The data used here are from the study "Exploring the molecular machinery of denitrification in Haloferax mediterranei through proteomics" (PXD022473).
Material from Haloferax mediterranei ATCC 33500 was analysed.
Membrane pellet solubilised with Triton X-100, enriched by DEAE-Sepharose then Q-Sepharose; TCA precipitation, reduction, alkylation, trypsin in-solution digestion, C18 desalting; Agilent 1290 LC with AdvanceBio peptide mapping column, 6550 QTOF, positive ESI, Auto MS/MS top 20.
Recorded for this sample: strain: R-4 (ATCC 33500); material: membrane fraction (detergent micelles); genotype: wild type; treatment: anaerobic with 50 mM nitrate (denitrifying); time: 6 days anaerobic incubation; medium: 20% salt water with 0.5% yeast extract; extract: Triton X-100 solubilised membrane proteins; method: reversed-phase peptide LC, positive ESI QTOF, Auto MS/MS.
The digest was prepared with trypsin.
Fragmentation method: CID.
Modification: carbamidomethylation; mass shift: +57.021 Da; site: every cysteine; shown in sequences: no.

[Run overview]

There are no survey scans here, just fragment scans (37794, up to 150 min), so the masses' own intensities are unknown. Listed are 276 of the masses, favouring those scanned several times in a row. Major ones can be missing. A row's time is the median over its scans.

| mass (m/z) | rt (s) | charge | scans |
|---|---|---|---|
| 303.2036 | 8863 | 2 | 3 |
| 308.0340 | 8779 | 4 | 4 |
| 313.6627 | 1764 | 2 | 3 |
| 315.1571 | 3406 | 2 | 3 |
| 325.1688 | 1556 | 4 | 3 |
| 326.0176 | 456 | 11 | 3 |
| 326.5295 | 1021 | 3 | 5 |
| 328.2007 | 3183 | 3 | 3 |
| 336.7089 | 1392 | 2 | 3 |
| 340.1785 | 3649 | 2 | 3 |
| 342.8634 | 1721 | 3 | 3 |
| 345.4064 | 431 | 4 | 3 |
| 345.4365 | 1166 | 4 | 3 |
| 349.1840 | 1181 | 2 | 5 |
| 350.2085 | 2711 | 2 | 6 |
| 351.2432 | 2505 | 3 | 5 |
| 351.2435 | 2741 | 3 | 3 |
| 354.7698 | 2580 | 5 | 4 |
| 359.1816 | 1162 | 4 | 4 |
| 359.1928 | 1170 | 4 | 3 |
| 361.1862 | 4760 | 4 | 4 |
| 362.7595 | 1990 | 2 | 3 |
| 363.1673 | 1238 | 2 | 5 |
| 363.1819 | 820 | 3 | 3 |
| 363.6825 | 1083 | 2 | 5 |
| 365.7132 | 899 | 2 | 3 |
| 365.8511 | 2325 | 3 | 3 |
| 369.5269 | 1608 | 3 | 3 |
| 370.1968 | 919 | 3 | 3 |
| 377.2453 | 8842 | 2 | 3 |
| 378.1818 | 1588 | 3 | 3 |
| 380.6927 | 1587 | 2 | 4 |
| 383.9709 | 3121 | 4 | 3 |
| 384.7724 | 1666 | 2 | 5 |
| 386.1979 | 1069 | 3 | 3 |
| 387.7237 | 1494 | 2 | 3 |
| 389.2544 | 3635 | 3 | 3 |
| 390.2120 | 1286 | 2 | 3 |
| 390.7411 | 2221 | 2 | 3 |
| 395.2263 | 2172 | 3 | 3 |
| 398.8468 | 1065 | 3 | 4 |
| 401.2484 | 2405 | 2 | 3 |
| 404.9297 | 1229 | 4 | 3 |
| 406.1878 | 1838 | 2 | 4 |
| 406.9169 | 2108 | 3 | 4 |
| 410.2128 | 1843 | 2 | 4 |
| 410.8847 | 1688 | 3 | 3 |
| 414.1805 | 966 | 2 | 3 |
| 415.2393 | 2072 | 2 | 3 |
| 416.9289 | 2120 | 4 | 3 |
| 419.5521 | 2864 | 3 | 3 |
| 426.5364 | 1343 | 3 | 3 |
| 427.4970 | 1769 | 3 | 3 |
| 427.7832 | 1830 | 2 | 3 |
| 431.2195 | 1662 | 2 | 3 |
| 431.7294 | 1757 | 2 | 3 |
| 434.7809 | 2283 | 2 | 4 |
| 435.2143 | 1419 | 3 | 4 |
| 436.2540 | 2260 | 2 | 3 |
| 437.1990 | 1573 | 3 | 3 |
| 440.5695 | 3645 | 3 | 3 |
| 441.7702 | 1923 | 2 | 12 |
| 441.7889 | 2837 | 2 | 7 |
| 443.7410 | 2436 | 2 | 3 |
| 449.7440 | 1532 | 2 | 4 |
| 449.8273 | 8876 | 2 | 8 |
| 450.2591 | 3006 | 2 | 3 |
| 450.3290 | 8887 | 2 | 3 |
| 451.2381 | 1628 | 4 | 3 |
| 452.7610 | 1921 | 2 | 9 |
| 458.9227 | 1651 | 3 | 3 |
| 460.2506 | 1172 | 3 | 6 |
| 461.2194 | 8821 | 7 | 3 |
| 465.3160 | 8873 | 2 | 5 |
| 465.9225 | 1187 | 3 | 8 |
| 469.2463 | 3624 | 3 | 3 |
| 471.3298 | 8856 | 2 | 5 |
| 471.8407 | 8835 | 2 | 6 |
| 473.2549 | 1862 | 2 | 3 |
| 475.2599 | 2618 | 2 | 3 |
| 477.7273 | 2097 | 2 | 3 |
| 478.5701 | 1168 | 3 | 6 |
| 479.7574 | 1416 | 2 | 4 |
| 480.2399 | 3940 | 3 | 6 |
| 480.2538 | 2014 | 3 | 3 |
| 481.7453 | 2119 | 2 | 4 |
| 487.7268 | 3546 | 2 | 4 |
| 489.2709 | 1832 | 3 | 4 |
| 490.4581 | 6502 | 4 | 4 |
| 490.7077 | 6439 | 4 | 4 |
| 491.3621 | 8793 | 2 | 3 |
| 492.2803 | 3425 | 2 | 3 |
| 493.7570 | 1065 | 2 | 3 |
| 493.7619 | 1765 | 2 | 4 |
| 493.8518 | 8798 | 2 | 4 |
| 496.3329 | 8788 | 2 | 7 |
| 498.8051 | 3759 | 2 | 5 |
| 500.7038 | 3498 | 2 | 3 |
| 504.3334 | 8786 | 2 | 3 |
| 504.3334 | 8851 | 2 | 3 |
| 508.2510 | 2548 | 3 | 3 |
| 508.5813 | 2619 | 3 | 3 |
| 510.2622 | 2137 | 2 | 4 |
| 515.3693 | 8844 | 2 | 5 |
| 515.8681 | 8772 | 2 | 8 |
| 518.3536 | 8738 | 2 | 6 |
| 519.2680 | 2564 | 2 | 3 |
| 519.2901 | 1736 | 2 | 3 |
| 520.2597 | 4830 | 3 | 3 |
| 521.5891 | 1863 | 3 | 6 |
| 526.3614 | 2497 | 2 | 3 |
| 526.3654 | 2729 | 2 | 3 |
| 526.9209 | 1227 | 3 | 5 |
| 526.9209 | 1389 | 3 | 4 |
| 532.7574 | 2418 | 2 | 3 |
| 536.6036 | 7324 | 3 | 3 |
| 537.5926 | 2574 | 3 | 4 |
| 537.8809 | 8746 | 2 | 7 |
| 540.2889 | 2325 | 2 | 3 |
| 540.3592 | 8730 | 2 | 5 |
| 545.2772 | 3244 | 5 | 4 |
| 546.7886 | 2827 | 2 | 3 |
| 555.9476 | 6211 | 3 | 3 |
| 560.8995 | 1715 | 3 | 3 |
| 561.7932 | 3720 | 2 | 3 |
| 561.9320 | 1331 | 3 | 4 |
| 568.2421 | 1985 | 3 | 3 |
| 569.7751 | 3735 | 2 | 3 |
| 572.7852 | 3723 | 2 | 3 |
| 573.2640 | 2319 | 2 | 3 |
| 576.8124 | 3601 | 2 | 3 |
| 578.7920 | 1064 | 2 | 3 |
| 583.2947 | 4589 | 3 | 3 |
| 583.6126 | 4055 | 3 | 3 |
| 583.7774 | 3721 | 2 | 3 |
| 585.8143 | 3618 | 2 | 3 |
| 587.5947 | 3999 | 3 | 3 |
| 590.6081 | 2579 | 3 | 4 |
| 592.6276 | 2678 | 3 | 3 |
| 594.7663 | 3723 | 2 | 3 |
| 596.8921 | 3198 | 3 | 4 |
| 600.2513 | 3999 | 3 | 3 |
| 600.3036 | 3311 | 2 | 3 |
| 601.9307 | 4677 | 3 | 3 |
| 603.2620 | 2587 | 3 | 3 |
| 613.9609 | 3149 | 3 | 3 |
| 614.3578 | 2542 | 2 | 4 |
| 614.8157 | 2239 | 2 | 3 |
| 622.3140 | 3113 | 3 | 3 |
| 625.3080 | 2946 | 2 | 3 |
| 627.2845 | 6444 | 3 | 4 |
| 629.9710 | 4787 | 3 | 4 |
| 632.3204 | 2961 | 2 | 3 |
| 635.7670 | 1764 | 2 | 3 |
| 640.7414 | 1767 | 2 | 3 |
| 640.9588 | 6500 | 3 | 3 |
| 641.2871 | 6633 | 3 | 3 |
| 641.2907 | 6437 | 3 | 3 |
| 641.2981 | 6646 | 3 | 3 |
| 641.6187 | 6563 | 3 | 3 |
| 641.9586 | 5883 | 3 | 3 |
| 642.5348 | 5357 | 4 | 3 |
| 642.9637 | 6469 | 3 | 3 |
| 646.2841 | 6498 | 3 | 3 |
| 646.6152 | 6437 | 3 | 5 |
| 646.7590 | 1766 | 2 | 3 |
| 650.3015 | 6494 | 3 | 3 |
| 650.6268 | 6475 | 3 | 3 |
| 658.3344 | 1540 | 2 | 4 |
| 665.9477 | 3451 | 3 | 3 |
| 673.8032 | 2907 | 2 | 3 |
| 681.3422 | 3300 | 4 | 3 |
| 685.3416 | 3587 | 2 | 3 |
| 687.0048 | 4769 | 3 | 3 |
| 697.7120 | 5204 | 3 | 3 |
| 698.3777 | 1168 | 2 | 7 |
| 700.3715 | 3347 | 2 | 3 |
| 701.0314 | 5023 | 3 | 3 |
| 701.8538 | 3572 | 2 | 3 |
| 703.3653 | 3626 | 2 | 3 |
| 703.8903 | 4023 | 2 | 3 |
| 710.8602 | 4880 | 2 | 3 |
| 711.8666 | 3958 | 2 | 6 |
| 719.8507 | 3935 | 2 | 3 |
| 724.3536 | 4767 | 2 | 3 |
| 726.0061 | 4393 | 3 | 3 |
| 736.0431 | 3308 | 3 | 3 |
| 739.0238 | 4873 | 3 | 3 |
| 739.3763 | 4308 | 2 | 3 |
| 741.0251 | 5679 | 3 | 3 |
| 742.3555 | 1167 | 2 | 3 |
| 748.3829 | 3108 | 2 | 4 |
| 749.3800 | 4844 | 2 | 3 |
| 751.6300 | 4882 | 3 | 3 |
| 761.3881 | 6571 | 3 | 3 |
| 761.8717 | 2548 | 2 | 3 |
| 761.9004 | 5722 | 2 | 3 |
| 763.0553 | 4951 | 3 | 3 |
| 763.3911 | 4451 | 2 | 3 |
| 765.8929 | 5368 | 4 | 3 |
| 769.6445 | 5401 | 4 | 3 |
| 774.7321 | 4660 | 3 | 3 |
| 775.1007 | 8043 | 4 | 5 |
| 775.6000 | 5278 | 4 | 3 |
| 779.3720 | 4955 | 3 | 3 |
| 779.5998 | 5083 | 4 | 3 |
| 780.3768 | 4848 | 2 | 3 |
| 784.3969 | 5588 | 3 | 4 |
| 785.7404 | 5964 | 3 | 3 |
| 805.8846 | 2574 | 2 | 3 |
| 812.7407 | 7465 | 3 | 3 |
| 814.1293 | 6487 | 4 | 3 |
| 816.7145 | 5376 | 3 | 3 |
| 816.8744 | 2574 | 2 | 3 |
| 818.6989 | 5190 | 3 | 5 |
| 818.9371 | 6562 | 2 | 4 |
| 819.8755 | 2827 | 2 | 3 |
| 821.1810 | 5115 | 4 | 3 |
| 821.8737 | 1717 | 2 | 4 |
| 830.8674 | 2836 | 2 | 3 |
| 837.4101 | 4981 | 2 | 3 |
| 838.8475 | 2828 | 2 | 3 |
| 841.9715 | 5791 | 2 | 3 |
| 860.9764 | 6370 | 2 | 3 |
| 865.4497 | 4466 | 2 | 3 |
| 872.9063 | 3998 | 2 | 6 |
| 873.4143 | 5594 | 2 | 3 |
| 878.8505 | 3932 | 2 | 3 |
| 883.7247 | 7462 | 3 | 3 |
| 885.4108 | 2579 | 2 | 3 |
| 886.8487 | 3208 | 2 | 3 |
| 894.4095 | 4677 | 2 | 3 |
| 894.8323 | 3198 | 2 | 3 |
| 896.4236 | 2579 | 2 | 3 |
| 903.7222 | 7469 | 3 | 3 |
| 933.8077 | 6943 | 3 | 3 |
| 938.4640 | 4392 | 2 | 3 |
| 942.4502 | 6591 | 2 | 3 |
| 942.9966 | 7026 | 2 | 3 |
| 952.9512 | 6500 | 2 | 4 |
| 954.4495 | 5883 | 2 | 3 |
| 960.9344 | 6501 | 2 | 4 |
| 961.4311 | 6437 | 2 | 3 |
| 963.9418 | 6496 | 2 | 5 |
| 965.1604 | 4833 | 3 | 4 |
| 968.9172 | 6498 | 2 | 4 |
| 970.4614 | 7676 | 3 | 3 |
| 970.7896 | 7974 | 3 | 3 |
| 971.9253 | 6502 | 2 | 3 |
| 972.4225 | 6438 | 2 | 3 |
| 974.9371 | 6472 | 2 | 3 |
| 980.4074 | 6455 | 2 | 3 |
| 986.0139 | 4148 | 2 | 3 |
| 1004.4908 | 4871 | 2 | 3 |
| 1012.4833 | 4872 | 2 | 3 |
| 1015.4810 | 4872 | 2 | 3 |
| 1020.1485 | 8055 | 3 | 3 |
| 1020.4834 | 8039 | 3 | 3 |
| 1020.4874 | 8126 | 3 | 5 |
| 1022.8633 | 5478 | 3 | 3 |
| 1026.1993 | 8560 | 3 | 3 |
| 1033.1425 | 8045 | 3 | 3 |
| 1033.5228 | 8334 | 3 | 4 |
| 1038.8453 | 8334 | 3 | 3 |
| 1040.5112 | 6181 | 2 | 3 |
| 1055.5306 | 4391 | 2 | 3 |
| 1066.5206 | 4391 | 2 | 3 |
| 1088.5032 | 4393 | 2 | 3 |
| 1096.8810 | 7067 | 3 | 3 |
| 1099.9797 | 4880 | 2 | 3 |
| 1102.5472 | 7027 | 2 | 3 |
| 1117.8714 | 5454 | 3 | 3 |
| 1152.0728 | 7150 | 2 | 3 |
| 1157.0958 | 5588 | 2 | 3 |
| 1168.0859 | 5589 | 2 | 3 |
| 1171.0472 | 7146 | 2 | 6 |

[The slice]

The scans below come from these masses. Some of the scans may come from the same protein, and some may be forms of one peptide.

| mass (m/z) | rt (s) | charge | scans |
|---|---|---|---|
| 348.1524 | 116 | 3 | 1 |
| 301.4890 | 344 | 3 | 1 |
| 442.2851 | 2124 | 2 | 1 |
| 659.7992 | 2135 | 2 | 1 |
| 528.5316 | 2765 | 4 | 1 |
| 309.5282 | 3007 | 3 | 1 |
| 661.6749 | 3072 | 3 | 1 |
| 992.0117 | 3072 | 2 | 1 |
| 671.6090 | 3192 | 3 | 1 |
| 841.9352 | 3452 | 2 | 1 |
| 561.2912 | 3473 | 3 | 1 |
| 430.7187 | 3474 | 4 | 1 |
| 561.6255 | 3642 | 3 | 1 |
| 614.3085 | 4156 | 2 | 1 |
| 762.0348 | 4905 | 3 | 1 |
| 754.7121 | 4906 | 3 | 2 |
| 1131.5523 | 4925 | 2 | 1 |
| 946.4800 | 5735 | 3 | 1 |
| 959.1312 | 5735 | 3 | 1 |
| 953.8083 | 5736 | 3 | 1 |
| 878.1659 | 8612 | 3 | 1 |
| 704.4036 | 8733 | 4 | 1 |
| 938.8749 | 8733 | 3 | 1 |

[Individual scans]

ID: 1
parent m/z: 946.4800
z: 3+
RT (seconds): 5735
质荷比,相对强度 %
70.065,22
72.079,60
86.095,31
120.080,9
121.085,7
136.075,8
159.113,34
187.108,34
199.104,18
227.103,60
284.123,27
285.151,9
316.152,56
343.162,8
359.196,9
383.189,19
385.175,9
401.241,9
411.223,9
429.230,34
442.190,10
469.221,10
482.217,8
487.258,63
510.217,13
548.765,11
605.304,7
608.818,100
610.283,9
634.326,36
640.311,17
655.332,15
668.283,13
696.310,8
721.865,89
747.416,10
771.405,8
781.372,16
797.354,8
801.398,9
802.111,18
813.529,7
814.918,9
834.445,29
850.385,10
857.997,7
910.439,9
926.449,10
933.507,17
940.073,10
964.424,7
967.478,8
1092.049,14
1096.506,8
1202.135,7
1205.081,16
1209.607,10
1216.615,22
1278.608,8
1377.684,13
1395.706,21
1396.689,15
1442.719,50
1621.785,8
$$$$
Possible peptides: {"SVELPEPSAEGISVPEPGEVSIFPSQR": 0.99}
Protein: Cytochrome B (norB, I3R6L7)
Assignments: imm. P = 70.07 | imm. V = 72.08 | imm. L/I = 86.10 | imm. F = 120.08 | a2 = 159.11 | b2 = 187.11 | int. PE = 227.10 | int. EPG = 284.12 | b3 = 316.15 | int. PGEV = 383.19 | a4 = 401.24 | b4-H2O = 411.22 | b4 = 429.23 | int. PSAEG = 442.19 | y4 = 487.26 | int. PEPGE = 510.22 | y11++ = 608.82 | y5 = 634.33 | b6 = 655.33 | y13++ = 721.87 | y6 = 747.42 | y14++ = 771.41 | y15++ = 814.92 | y7 = 834.45 | b9 = 910.44 | y8 = 933.51 | y21++ = 1092.05 | b11 = 1096.51 | y23++ = 1205.08 | b12 = 1209.61 | y11 = 1216.62 | b13-H2O = 1278.61 | b14-H2O = 1377.68 | b14 = 1395.71 | y13 = 1442.72 | b16 = 1621.79

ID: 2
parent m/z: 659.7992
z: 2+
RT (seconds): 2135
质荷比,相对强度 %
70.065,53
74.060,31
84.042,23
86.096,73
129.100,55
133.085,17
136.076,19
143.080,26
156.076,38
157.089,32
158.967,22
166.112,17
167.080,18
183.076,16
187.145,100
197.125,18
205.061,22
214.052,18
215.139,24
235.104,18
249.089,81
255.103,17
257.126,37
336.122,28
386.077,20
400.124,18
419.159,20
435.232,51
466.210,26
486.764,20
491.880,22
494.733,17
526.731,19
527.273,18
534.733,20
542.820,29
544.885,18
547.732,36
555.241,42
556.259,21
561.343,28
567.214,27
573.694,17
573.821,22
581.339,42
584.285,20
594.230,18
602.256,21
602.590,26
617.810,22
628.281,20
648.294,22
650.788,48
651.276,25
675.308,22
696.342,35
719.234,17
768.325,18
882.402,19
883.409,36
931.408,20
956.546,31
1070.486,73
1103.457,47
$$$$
Possible peptides: {"TM[Oxidation]STGENFPYR": 0.90}
Protein: Cytochrome B (norB, I3R6L7)
Assignments: imm. P = 70.07 | a1 = 74.06 | imm. Y = 136.08 | b2 = 249.09 | b3 = 336.12 | b4-H2O = 419.16 | y3 = 435.23 | precursor-H2O++ = 650.79 | precursor-NH3++ = 651.28 | y5 = 696.34 | y7 = 882.40 | y9 = 1070.49

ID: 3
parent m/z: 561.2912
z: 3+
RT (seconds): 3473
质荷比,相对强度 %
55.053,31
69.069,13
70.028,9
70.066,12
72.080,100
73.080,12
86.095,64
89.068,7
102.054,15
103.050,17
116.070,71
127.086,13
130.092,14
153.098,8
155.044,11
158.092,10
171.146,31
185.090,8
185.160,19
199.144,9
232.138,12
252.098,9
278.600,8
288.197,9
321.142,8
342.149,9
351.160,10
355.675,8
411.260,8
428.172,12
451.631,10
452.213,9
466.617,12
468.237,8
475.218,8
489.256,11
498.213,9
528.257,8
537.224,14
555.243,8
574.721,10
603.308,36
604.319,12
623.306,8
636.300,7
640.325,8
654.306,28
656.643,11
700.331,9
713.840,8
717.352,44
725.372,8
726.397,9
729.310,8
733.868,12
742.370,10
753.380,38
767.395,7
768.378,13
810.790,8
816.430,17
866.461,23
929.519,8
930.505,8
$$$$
Possible peptides: {"VVGPDGEVIVNGEEIR": 0.90}
Protein: Cytochrome B (norB, I3R6L7)
Assignments: imm. P = 70.07 | imm. V = 72.08 | imm. L/I = 86.10 | imm. E = 102.05 | y1-NH3 = 158.09 | a2 = 171.15 | b2 = 199.14 | b5 = 468.24 | y5 = 603.31 | b7-H2O = 636.30 | b7 = 654.31 | y6-NH3 = 700.33 | y6 = 717.35 | y14-NH3++ = 733.87 | y14++ = 742.37 | b8 = 753.38 | y7 = 816.43 | b9 = 866.46 | y8 = 929.52

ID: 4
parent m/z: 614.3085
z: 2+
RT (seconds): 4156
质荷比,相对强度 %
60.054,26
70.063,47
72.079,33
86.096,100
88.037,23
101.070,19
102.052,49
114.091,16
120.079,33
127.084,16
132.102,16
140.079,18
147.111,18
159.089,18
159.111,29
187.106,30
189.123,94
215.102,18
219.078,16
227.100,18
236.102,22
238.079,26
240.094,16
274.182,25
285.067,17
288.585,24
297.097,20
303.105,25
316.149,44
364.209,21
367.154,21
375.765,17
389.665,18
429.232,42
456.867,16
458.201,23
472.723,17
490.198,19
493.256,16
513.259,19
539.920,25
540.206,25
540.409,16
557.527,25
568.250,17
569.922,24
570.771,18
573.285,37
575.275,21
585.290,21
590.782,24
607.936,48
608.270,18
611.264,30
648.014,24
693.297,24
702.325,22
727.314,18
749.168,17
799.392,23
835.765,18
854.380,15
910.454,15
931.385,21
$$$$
Against scan 1, this peptide measures about 1609.82 Da lighter. The peaks in common include that scan's b2, b3, b4 and b9.
Possible peptides: {"SVELPEPSAEGI": 0.99}
Protein: Cytochrome B (norB, I3R6L7)
Assignments: imm. P = 70.06 | imm. V = 72.08 | imm. L/I = 86.10 | y1-H2O = 114.09 | y1 = 132.10 | a2 = 159.11 | b2 = 187.11 | y2 = 189.12 | b3 = 316.15 | b4 = 429.23 | y6 = 573.29 | int. PEPSAE = 611.26 | y7 = 702.33 | y8 = 799.39 | b9 = 910.45

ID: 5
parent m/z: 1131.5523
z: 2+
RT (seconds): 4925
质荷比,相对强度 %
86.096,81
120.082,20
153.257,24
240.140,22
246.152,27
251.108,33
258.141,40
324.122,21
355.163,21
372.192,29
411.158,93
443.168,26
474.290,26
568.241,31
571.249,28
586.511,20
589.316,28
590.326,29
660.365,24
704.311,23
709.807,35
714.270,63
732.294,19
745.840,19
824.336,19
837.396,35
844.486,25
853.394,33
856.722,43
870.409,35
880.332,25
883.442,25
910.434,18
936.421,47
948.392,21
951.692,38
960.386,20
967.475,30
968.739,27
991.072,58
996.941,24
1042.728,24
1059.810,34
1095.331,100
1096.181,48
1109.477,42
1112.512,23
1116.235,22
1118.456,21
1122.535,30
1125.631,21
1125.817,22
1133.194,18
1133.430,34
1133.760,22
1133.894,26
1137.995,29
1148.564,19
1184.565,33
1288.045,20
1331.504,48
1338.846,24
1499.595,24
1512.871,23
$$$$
Possible peptides: {"HGESYSALDSATQAAIADVVEK": 0.90}
Protein: Cytochrome B (norB, I3R6L7)
Assignments: imm. L/I = 86.10 | y2-H2O = 258.14 | b4 = 411.16 | y4 = 474.29 | y5 = 589.32 | y6 = 660.37 | b14++ = 709.81 | b7-H2O = 714.27 | b7 = 732.29 | b17++ = 837.40 | y8 = 844.49 | b9 = 960.39 | b11 = 1118.46 | precursor-H2O++ = 1122.54

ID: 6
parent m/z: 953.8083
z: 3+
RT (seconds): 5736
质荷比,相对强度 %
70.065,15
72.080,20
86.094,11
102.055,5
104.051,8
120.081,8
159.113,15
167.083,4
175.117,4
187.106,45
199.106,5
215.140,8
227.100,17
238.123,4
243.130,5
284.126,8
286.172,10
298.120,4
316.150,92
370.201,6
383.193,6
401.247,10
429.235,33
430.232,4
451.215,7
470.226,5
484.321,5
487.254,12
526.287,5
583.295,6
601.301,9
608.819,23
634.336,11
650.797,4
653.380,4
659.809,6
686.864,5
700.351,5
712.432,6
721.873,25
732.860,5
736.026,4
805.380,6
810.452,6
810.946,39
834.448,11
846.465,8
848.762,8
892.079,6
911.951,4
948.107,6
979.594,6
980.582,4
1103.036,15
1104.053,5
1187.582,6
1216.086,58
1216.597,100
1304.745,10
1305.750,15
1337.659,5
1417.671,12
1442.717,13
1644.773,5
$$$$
Possible peptides: {"SVELPEPSAEGISVPEPGEVSIFPSQR with a sodium ion in place of a proton (+21.982 Da) (unlocalised)": 0.40}
Protein: Cytochrome B (norB, I3R6L7), if the peptide is right
Assignments: imm. P = 70.07 | imm. V = 72.08 | imm. L/I = 86.09 | imm. E = 102.06 | imm. F = 120.08 | a2 = 159.11 | y1 = 175.12 | b2 = 187.11 | int. PE-CO = 199.11 | int. PE = 227.10 | int. EPG = 284.13 | b3 = 316.15 | int. PGEV = 383.19 | b4 = 429.24 | y4-NH3 = 470.23 | y4 = 487.25 | b5 = 526.29 | y11++ = 608.82 | y5 = 634.34 | y13++ = 721.87 | y7 = 834.45 | y21++ = 1103.04 | y23++ = 1216.09 | y23++ 13C = 1216.60 | b14 = 1417.67 | y13 = 1442.72

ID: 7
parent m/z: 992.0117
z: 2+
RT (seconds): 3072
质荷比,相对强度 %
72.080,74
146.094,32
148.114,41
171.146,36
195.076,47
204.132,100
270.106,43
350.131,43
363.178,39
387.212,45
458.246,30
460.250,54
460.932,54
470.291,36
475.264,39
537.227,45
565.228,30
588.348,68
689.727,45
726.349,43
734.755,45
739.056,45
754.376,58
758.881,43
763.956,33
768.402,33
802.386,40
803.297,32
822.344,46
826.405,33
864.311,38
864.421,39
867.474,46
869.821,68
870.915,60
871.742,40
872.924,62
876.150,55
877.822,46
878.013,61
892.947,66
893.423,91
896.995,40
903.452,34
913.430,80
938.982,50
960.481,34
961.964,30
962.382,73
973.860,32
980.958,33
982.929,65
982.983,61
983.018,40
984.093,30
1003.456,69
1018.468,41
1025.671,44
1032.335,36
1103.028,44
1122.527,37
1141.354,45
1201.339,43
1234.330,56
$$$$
Possible peptides: {"VVGPDGEVIVN[Deamidated]GEEIRDGK": 0.55}
Protein: Cytochrome B (norB, I3R6L7), if the peptide is right
Assignments: imm. V = 72.08 | y2 = 204.13 | y4 = 475.26 | y5 = 588.35 | y16++ = 864.42 | y17++ = 892.95 | y8 = 903.45 | precursor-H2O++ = 982.98 | y9 = 1018.47

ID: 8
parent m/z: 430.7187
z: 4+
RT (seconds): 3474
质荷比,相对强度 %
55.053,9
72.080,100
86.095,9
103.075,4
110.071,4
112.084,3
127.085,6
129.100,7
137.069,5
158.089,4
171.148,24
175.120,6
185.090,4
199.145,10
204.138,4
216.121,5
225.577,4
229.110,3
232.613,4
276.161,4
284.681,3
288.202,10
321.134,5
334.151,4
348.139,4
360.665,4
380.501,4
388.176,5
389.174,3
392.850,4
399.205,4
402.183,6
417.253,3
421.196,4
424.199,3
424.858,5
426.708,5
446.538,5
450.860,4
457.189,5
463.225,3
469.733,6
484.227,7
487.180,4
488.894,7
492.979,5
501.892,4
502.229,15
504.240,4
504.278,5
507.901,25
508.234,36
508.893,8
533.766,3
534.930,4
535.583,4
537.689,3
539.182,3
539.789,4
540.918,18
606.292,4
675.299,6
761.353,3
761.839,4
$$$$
Possible peptides: no reliable match

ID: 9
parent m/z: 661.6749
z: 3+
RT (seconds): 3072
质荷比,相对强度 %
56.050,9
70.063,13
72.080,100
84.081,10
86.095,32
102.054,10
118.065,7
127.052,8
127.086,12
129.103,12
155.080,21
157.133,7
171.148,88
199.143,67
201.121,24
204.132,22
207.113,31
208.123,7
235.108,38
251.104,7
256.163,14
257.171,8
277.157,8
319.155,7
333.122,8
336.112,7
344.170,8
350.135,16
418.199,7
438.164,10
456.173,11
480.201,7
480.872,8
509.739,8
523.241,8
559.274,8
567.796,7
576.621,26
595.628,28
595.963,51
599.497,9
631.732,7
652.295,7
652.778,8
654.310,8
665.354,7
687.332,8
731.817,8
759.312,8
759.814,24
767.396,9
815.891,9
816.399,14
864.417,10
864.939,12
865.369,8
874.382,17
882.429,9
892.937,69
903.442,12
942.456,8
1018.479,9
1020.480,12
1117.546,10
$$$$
Relative to scan 3, this peptide measures about 301.15 Da heavier. The peaks in common include scan 3's b2 and b7. Moved by the same mass, divided by the ion's charge: scan 3's y14++ to 892.94 (y17++ here).
Possible peptides: {"VVGPDGEVIVN[Deamidated]GEEIRDGK": 0.99}
Protein: Cytochrome B (norB, I3R6L7)
Assignments: imm. P = 70.06 | imm. V = 72.08 | imm. K-NH3 = 84.08 | imm. L/I = 86.10 | imm. E = 102.05 | int. GP-CO = 127.09 | y1-H2O = 129.10 | int. GP = 155.08 | a2 = 171.15 | b2 = 199.14 | y2 = 204.13 | b3 = 256.16 | y3 = 319.16 | y9++ = 509.74 | y10++ = 559.27 | b7 = 654.31 | y12++ = 665.35 | y15++ = 815.89 | y15++ 13C = 816.40 | y16++ = 864.42 | y17++ = 892.94 | y8 = 903.44 | y18++ = 942.46 | y9 = 1018.48 | y10 = 1117.55

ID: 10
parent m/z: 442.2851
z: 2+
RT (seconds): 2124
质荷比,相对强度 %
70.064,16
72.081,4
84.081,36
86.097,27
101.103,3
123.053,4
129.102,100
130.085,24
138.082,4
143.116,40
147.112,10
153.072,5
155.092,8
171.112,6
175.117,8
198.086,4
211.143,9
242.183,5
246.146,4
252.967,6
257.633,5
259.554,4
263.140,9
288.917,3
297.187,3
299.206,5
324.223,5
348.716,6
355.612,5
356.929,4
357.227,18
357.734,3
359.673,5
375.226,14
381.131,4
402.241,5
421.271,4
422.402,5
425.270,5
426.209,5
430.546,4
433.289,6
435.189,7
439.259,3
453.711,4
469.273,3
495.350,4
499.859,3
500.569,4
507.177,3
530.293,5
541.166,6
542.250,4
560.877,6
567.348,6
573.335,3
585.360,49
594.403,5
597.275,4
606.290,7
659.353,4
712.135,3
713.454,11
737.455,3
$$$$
Possible peptides: {"GLKPLLDK": 0.95}
Protein: Cytochrome B (norB, I3R6L7)
Assignments: imm. P = 70.06 | imm. K-NH3 = 84.08 | imm. L/I = 86.10 | y1-H2O = 129.10 | y1-NH3 = 130.09 | a2 = 143.12 | y1 = 147.11 | b2 = 171.11 | b3 = 299.21 | y6-NH3++ = 348.72 | y6++ = 357.23 | y3 = 375.23 | y5-H2O = 567.35 | y5 = 585.36 | y6 = 713.45 | b7 = 737.46

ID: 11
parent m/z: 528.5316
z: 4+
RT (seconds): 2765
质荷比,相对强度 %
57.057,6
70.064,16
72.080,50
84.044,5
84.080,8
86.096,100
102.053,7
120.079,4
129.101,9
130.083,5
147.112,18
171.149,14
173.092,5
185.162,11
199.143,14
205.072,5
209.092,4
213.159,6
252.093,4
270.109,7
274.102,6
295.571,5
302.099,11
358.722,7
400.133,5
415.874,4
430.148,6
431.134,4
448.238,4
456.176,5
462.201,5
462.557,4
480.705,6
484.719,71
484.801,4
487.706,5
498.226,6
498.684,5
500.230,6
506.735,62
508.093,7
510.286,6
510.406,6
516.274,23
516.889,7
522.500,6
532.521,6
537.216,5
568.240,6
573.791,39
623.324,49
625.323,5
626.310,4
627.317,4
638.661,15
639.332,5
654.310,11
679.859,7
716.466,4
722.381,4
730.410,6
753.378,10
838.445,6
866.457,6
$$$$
Against scan 9, this peptide measures about 128.09 Da heavier. Shared peaks include scan 9's b2 and b7. Moved by the same mass, divided by the ion's charge: that scan's y9++ to 573.79 (y10++ here), y10++ to 623.32 (y11++ here).
Possible peptides: {"VVGPDGEVIVN[Deamidated]GEEIRDGKK": 0.90}
Protein: Cytochrome B (norB, I3R6L7)
Assignments: imm. P = 70.06 | imm. V = 72.08 | imm. E-H2O = 84.04 | imm. K-NH3 = 84.08 | imm. L/I = 86.10 | y1-H2O = 129.10 | y1 = 147.11 | a2 = 171.15 | int. VI-CO = 185.16 | b2 = 199.14 | int. VI = 213.16 | int. GPD = 270.11 | int. DGE = 302.10 | y6++ = 358.72 | y9++ = 516.27 | y10++ = 573.79 | y11++ = 623.32 | a7 = 626.31 | b7 = 654.31 | y12++ = 679.86 | b8 = 753.38 | b9 = 866.46

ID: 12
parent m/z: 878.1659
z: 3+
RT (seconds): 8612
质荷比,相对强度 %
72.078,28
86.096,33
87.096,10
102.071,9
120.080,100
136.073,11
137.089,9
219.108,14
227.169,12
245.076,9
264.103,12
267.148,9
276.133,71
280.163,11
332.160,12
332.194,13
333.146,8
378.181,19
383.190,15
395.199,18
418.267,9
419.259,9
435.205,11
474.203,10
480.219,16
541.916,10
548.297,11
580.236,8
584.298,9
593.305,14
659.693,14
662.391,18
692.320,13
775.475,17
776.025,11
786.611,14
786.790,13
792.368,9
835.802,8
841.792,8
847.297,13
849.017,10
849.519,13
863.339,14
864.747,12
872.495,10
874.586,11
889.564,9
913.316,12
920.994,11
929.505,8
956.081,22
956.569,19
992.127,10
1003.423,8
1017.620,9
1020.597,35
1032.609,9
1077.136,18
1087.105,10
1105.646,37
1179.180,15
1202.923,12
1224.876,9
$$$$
Possible peptides: {"AGFFGIETLFGIHILQLLPFSIAK": 0.90}
Protein: Cytochrome B (norB, I3R6L7)
Assignments: imm. L/I = 86.10 | imm. F = 120.08 | b3 = 276.13 | int. PFS = 332.16 | y4 = 418.27 | b5 = 480.22 | b6 = 593.31 | y6 = 662.39 | y7 = 775.48 | y15++ = 849.02 | y15++ 13C = 849.52 | precursor-NH3+++ = 872.50 | b17-NH3++ = 920.99 | b17++ = 929.51 | y17++ = 956.08 | y18++ = 1020.60 | y19++ = 1077.14 | y20++ = 1105.65 | y21++ = 1179.18

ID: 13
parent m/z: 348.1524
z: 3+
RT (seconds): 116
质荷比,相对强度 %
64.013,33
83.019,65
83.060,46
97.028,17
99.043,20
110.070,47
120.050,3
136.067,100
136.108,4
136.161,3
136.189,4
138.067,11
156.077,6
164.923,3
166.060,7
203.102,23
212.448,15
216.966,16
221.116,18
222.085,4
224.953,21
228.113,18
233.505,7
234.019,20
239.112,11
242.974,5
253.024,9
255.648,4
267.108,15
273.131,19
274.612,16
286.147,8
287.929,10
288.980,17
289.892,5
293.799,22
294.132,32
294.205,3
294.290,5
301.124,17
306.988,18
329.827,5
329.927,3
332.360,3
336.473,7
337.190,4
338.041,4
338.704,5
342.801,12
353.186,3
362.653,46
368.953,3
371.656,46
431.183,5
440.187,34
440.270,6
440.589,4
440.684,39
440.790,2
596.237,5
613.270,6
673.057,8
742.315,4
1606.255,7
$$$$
Possible peptides: {"YHEGDHER": 0.90}
Protein: Cytochrome B (norB, I3R6L7)
Assignments: imm. H = 110.07 | y3++ = 221.12 | a2 = 273.13 | y2-H2O = 286.15 | b2 = 301.12 | y6-H2O++ = 362.65 | y6++ = 371.66 | y7-H2O++ = 431.18 | y7++ = 440.19 | y5-NH3 = 596.24 | y5 = 613.27 | y6 = 742.32

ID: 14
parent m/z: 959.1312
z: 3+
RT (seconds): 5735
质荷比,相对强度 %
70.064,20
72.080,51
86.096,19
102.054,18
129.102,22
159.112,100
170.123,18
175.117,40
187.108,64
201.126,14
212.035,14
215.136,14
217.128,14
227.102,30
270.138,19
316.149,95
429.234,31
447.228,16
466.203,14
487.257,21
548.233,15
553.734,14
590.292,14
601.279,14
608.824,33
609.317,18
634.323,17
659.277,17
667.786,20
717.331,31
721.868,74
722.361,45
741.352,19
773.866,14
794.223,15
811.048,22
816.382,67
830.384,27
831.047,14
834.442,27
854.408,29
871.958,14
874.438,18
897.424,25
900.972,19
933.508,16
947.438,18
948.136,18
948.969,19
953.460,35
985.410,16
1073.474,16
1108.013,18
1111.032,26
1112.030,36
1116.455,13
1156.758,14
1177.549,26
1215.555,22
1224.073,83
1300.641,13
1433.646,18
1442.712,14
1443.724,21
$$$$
Possible peptides: {"SVELPEPSAEGISVPEPGEVSIFPSQR + a calcium ion in place of two protons (+37.947 Da) (site open)": 0.40}
Protein: Cytochrome B (norB, I3R6L7), if the peptide is right
Assignments: imm. P = 70.06 | imm. V = 72.08 | imm. L/I = 86.10 | imm. E = 102.05 | a2 = 159.11 | y1 = 175.12 | b2 = 187.11 | int. PE = 227.10 | b3 = 316.15 | b4 = 429.23 | y4 = 487.26 | y11++ = 608.82 | y5 = 634.32 | y13++ = 721.87 | y7 = 834.44 | y8 = 933.51 | precursor-NH3+++ = 953.46 | y21++ = 1111.03 | b11-H2O = 1116.46 | y23-NH3++ = 1215.56 | y23++ = 1224.07 | b14 = 1433.65 | y13 = 1442.71 | y13 13C = 1443.72

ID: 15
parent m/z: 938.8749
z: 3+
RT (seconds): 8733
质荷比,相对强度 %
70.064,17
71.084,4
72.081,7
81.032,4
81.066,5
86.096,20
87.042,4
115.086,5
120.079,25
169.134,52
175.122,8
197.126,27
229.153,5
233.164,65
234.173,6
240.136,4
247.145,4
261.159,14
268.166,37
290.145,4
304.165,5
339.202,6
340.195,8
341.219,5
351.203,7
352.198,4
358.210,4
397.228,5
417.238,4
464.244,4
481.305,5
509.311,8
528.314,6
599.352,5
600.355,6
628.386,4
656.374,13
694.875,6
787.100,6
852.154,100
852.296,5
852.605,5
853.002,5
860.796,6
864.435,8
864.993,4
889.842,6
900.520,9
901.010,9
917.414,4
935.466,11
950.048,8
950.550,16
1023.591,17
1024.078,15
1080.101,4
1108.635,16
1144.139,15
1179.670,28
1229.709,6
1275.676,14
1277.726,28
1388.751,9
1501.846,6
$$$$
Possible peptides: {"FIPVAAGLFVAQVLLGGLLAHFYIER": 0.99}
Protein: Cytochrome B (norB, I3R6L7)
Assignments: imm. P = 70.06 | imm. V = 72.08 | imm. L/I = 86.10 | imm. F = 120.08 | int. PV-CO = 169.13 | y1 = 175.12 | int. PV = 197.13 | a2 = 233.16 | int. FV = 247.15 | b2 = 261.16 | int. PVA = 268.17 | y2 = 304.17 | int. PVAA = 339.20 | b3-H2O = 340.20 | int. QVL = 341.22 | b3 = 358.21 | y3 = 417.24 | b5 = 528.31 | b6 = 599.35 | b7 = 656.37 | y12++ = 694.88 | y24+++ = 852.15 | y6 = 864.44 | y15++ = 864.99 | y25+++ = 889.84 | y16++ = 900.52 | y7 = 935.47 | y17++ = 950.05 | y17++ 13C = 950.55 | y18++ = 1023.59 | y19++ = 1080.10 | y20++ = 1108.64 | y21++ = 1144.14 | y22++ = 1179.67 | y11 = 1275.68 | y24++ = 1277.73 | y12 = 1388.75 | y13 = 1501.85

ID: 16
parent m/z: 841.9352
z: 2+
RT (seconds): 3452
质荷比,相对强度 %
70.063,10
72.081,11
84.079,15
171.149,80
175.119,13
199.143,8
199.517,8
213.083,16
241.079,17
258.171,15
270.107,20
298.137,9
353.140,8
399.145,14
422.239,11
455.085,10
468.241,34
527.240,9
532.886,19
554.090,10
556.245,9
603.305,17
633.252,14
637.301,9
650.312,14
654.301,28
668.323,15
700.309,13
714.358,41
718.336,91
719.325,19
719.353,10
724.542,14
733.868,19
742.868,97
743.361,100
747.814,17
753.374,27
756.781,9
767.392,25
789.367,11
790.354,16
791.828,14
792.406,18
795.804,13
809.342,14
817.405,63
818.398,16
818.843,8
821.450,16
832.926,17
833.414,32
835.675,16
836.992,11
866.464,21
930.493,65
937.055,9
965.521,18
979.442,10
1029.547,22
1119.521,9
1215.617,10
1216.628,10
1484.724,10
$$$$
Against scan 3, this peptide measures about 1.00 Da heavier. Shared peaks include scan 3's b2, b5, b7, b8, b9 and y5. Shifted by that mass, divided by the ion's charge: scan 3's y14++ to 742.87.
Possible peptides: {"VVGPDGEVIVN[Deamidated]GEEIR": 0.98}
Protein: Cytochrome B (norB, I3R6L7)
Assignments: imm. P = 70.06 | imm. V = 72.08 | a2 = 171.15 | y1 = 175.12 | b2 = 199.14 | int. GPD = 270.11 | b5 = 468.24 | y5 = 603.31 | b7 = 654.30 | y13++ = 714.36 | y6 = 718.34 | y14-H2O++ = 733.87 | y14++ = 742.87 | b8 = 753.37 | y15++ = 792.41 | y7 = 817.41 | precursor-H2O++ = 832.93 | precursor-NH3++ = 833.41 | b9 = 866.46 | y8 = 930.49 | b10 = 965.52 | y9 = 1029.55 | y11 = 1215.62 | y11 13C = 1216.63 | y14 = 1484.72

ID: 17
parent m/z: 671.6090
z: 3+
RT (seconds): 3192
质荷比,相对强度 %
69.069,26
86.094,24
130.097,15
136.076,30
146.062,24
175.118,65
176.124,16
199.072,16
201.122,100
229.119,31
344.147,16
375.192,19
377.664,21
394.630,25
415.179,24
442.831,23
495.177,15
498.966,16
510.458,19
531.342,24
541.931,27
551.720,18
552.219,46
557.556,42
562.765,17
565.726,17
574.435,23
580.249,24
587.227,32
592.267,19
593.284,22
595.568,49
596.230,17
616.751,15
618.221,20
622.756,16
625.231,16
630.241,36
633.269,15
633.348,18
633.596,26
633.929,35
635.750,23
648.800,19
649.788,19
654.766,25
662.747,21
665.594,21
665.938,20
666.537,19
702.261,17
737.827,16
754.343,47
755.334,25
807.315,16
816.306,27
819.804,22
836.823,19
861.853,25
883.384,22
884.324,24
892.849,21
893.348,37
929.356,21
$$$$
Possible peptides: {"DLDGTYEGGAIEYSEAER plus a calcium ion in place of two protons (+37.947 Da), site not determined": 0.40}
Protein: Cytochrome B (norB, I3R6L7), if the peptide is right
Assignments: imm. L/I = 86.09 | imm. Y = 136.08 | y1 = 175.12 | a2 = 201.12 | b2 = 229.12 | b3 = 344.15 | y3 = 375.19 | y10++ = 562.77 | y16+++ = 595.57 | y17+++ = 633.27 | precursor-H2O+++ = 665.59 | precursor-NH3+++ = 665.94 | y6 = 754.34 | y7 = 883.38 | y16-NH3++ = 884.32 | y16++ = 892.85 | y16++ 13C = 893.35

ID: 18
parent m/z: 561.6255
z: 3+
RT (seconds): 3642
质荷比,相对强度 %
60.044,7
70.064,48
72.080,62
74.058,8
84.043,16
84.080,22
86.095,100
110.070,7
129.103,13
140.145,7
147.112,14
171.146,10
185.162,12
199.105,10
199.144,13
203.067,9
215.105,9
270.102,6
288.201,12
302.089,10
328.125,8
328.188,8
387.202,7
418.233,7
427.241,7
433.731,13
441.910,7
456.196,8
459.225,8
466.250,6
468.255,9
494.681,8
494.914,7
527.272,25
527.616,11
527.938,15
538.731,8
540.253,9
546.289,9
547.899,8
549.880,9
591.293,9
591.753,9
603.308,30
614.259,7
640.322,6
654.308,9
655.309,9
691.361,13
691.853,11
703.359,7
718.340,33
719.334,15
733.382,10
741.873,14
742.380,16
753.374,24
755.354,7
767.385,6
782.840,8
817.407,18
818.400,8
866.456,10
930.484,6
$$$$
Same neutral mass as scan 16, in a different charge state, but 3 min later. Recurring here: that scan's b2, b7, b8, b9, y5, y6, y7 and y8.
Possible peptides: {"VVGPDGEVIVN[Deamidated]GEEIR": 0.99}
Protein: Cytochrome B (norB, I3R6L7)
Assignments: imm. P = 70.06 | imm. V = 72.08 | imm. E-H2O = 84.04 | imm. L/I = 86.10 | a2 = 171.15 | b2 = 199.14 | y2 = 288.20 | int. IVN[Deamidated] = 328.19 | y4 = 546.29 | y5 = 603.31 | b7 = 654.31 | y6 = 718.34 | b8 = 753.37 | y7 = 817.41 | b9 = 866.46 | y8 = 930.48

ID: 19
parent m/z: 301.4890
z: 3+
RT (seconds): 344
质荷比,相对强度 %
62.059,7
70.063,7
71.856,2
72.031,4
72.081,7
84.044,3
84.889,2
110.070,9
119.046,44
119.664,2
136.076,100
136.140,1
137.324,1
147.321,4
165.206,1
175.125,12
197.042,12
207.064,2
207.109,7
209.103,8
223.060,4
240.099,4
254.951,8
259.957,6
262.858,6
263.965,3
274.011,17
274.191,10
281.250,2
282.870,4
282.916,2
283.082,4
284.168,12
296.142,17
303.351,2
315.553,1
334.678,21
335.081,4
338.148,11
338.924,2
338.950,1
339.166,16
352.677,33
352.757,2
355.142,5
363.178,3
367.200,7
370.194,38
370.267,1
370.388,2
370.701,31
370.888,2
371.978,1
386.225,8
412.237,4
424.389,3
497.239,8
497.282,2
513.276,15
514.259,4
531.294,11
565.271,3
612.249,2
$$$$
Possible peptides: {"YAHEQVR": 0.90}
Protein: Cytochrome B (norB, I3R6L7)
Assignments: imm. V = 72.08 | imm. E-H2O = 84.04 | imm. H = 110.07 | imm. Y = 136.08 | a2 = 207.11 | y2 = 274.19 | y5++ = 334.68 | int. AHE = 338.15 | y6++ = 370.19 | y4-H2O = 513.28 | y4-NH3 = 514.26 | y4 = 531.29 | b5-NH3 = 612.25

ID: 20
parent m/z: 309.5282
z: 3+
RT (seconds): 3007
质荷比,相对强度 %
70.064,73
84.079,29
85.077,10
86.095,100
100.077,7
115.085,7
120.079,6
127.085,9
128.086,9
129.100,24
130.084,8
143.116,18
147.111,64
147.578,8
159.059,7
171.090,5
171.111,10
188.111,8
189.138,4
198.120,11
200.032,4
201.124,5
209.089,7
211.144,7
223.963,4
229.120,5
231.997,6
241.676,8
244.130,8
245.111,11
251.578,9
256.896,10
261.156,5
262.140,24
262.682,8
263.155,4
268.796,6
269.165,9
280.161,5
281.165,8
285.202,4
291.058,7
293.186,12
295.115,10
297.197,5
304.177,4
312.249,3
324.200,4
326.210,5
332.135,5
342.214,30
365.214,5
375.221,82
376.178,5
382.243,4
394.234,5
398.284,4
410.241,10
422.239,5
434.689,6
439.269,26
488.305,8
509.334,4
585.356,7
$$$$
Compared with scan 10, the neutral mass is about 43.01 Da heavier. Recurring here: scan 10's b2, y1, y3 and y5. Moved by the same mass: scan 10's b3 to 342.21.
Possible peptides: {"GLK[Carbamyl]PLLDK": 0.85, "[Carbamyl]-GLKPLLDK": 0.05}
The fragments leave the site open.
Protein: Cytochrome B (norB, I3R6L7)
Assignments under the best match: imm. P = 70.06 | imm. K-NH3 = 84.08 | imm. L/I = 86.10 | y1-H2O = 129.10 | y1-NH3 = 130.08 | a2 = 143.12 | y1 = 147.11 | b2 = 171.11 | y3++ = 188.11 | int. PL = 211.14 | y2-H2O = 244.13 | y2-NH3 = 245.11 | y2 = 262.14 | y5++ = 293.19 | b3-H2O = 324.20 | b3 = 342.21 | y3 = 375.22 | int. LK[Carbamyl]P = 382.24 | b4-NH3 = 422.24 | b4 = 439.27 | y4 = 488.31 | y5 = 585.36

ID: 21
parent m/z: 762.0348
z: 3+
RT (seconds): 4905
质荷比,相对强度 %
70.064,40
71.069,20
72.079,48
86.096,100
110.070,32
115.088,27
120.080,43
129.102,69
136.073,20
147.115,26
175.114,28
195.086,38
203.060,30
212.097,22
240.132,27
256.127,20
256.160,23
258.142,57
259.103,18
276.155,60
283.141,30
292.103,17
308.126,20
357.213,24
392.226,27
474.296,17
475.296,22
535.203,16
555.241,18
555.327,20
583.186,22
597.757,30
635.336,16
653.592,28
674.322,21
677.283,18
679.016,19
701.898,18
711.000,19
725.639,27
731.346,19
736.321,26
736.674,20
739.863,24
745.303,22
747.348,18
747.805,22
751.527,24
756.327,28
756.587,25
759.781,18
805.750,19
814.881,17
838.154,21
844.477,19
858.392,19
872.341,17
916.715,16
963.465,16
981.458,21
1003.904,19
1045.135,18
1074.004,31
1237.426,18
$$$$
Possible peptides: none found

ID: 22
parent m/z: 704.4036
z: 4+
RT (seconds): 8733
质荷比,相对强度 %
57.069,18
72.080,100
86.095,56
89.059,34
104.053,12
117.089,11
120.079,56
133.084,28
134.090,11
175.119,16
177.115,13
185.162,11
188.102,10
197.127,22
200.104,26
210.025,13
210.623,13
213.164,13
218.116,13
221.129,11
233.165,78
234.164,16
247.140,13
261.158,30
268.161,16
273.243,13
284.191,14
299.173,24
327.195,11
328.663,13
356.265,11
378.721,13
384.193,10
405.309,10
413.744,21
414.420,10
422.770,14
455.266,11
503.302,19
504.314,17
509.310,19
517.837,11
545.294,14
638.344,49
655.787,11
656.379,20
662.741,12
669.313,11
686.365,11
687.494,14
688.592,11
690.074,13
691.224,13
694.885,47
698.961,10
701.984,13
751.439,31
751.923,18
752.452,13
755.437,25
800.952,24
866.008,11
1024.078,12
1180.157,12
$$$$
Same neutral mass as scan 15, at another charge and at about the same time. Recurring here: scan 15's b2, b7, y1 and y12++.
Possible peptides: {"FIPVAAGLFVAQVLLGGLLAHFYIER": 0.90}
Protein: Cytochrome B (norB, I3R6L7)
Assignments: imm. V = 72.08 | imm. L/I = 86.10 | imm. F = 120.08 | y1 = 175.12 | int. PV = 197.13 | int. AQ = 200.10 | a2 = 233.17 | b2 = 261.16 | int. PVAAGL = 509.31 | y11++ = 638.34 | b7 = 656.38 | y12-NH3++ = 686.37 | y12++ = 694.89 | y13++ = 751.44 | y14++ = 800.95

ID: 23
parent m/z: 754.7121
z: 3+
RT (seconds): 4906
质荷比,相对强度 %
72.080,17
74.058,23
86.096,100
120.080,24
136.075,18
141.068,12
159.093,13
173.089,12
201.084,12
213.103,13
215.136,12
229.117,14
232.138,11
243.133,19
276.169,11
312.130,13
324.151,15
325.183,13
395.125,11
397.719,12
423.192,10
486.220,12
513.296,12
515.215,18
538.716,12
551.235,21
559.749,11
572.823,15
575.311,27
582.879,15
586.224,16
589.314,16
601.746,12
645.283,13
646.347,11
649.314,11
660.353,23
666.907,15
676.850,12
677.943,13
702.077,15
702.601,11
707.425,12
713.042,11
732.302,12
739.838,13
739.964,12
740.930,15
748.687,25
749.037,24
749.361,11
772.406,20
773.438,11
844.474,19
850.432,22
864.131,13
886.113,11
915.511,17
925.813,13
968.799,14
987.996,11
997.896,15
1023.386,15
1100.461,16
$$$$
Same neutral mass as scan 5, in a different charge state and at about the same time. Recurring here: that scan's b7, y5, y6 and y8.
Possible peptides: {"HGESYSALDSATQAAIADVVEK": 0.90}
Protein: Cytochrome B (norB, I3R6L7)
Assignments: imm. V = 72.08 | imm. T = 74.06 | imm. L/I = 86.10 | imm. Y = 136.08 | b8++ = 423.19 | b10-H2O++ = 515.22 | y5 = 589.31 | y6 = 660.35 | b7 = 732.30 | precursor-H2O+++ = 748.69 | y7 = 773.44 | y8 = 844.47 | y9 = 915.51 | b11-H2O = 1100.46

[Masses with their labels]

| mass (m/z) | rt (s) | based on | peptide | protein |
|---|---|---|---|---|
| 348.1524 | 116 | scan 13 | YHEGDHER | norB |
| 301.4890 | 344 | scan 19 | YAHEQVR | norB |
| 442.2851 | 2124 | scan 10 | GLKPLLDK | norB |
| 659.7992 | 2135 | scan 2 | TM[Oxidation]STGENFPYR | norB |
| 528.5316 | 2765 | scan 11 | VVGPDGEVIVN[Deamidated]GEEIRDGKK | norB |
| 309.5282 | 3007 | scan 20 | GLK[Carbamyl]PLLDK (site uncertain) | norB |
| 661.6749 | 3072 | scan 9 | VVGPDGEVIVN[Deamidated]GEEIRDGK | norB |
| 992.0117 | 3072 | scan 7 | VVGPDGEVIVN[Deamidated]GEEIRDGK (uncertain) | norB, if the peptide is right |
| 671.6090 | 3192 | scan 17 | DLDGTYEGGAIEYSEAER plus a calcium ion in place of two protons (+37.947 Da), site not determined (only a guess) | norB, if the peptide is right |
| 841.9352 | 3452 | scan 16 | VVGPDGEVIVN[Deamidated]GEEIR | norB |
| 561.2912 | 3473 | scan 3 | VVGPDGEVIVNGEEIR | norB |
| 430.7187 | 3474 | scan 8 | unassigned | - |
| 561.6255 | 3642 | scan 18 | VVGPDGEVIVN[Deamidated]GEEIR | norB |
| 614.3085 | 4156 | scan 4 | SVELPEPSAEGI | norB |
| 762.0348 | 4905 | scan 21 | unassigned | - |
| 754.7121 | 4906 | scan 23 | HGESYSALDSATQAAIADVVEK | norB |
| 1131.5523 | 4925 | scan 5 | HGESYSALDSATQAAIADVVEK | norB |
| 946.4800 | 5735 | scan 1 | SVELPEPSAEGISVPEPGEVSIFPSQR | norB |
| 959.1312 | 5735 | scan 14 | SVELPEPSAEGISVPEPGEVSIFPSQR with a calcium ion in place of two protons (+37.947 Da) (unlocalised) (only a guess) | norB, if the peptide is right |
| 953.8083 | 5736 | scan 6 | SVELPEPSAEGISVPEPGEVSIFPSQR plus a sodium ion in place of a proton (+21.982 Da), site not determined (only a guess) | norB, if the peptide is right |
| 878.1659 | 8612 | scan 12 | AGFFGIETLFGIHILQLLPFSIAK | norB |
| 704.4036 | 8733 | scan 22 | FIPVAAGLFVAQVLLGGLLAHFYIER | norB |
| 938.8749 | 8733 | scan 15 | FIPVAAGLFVAQVLLGGLLAHFYIER | norB |

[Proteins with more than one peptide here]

- Scans 1, 2, 3, 4, 5, 9, 10, 11, 12, 13, 15, 16, 18, 19, 20, 22 and 23: 12 peptides of Cytochrome B (norB, I3R6L7). These scans cover residues 41-60, 105-126, 145-151, 158-165, 245-271, 276-325, 429-436 and 571-581 of its 761 residues. Scans 6, 7, 14 and 17 may belong here too.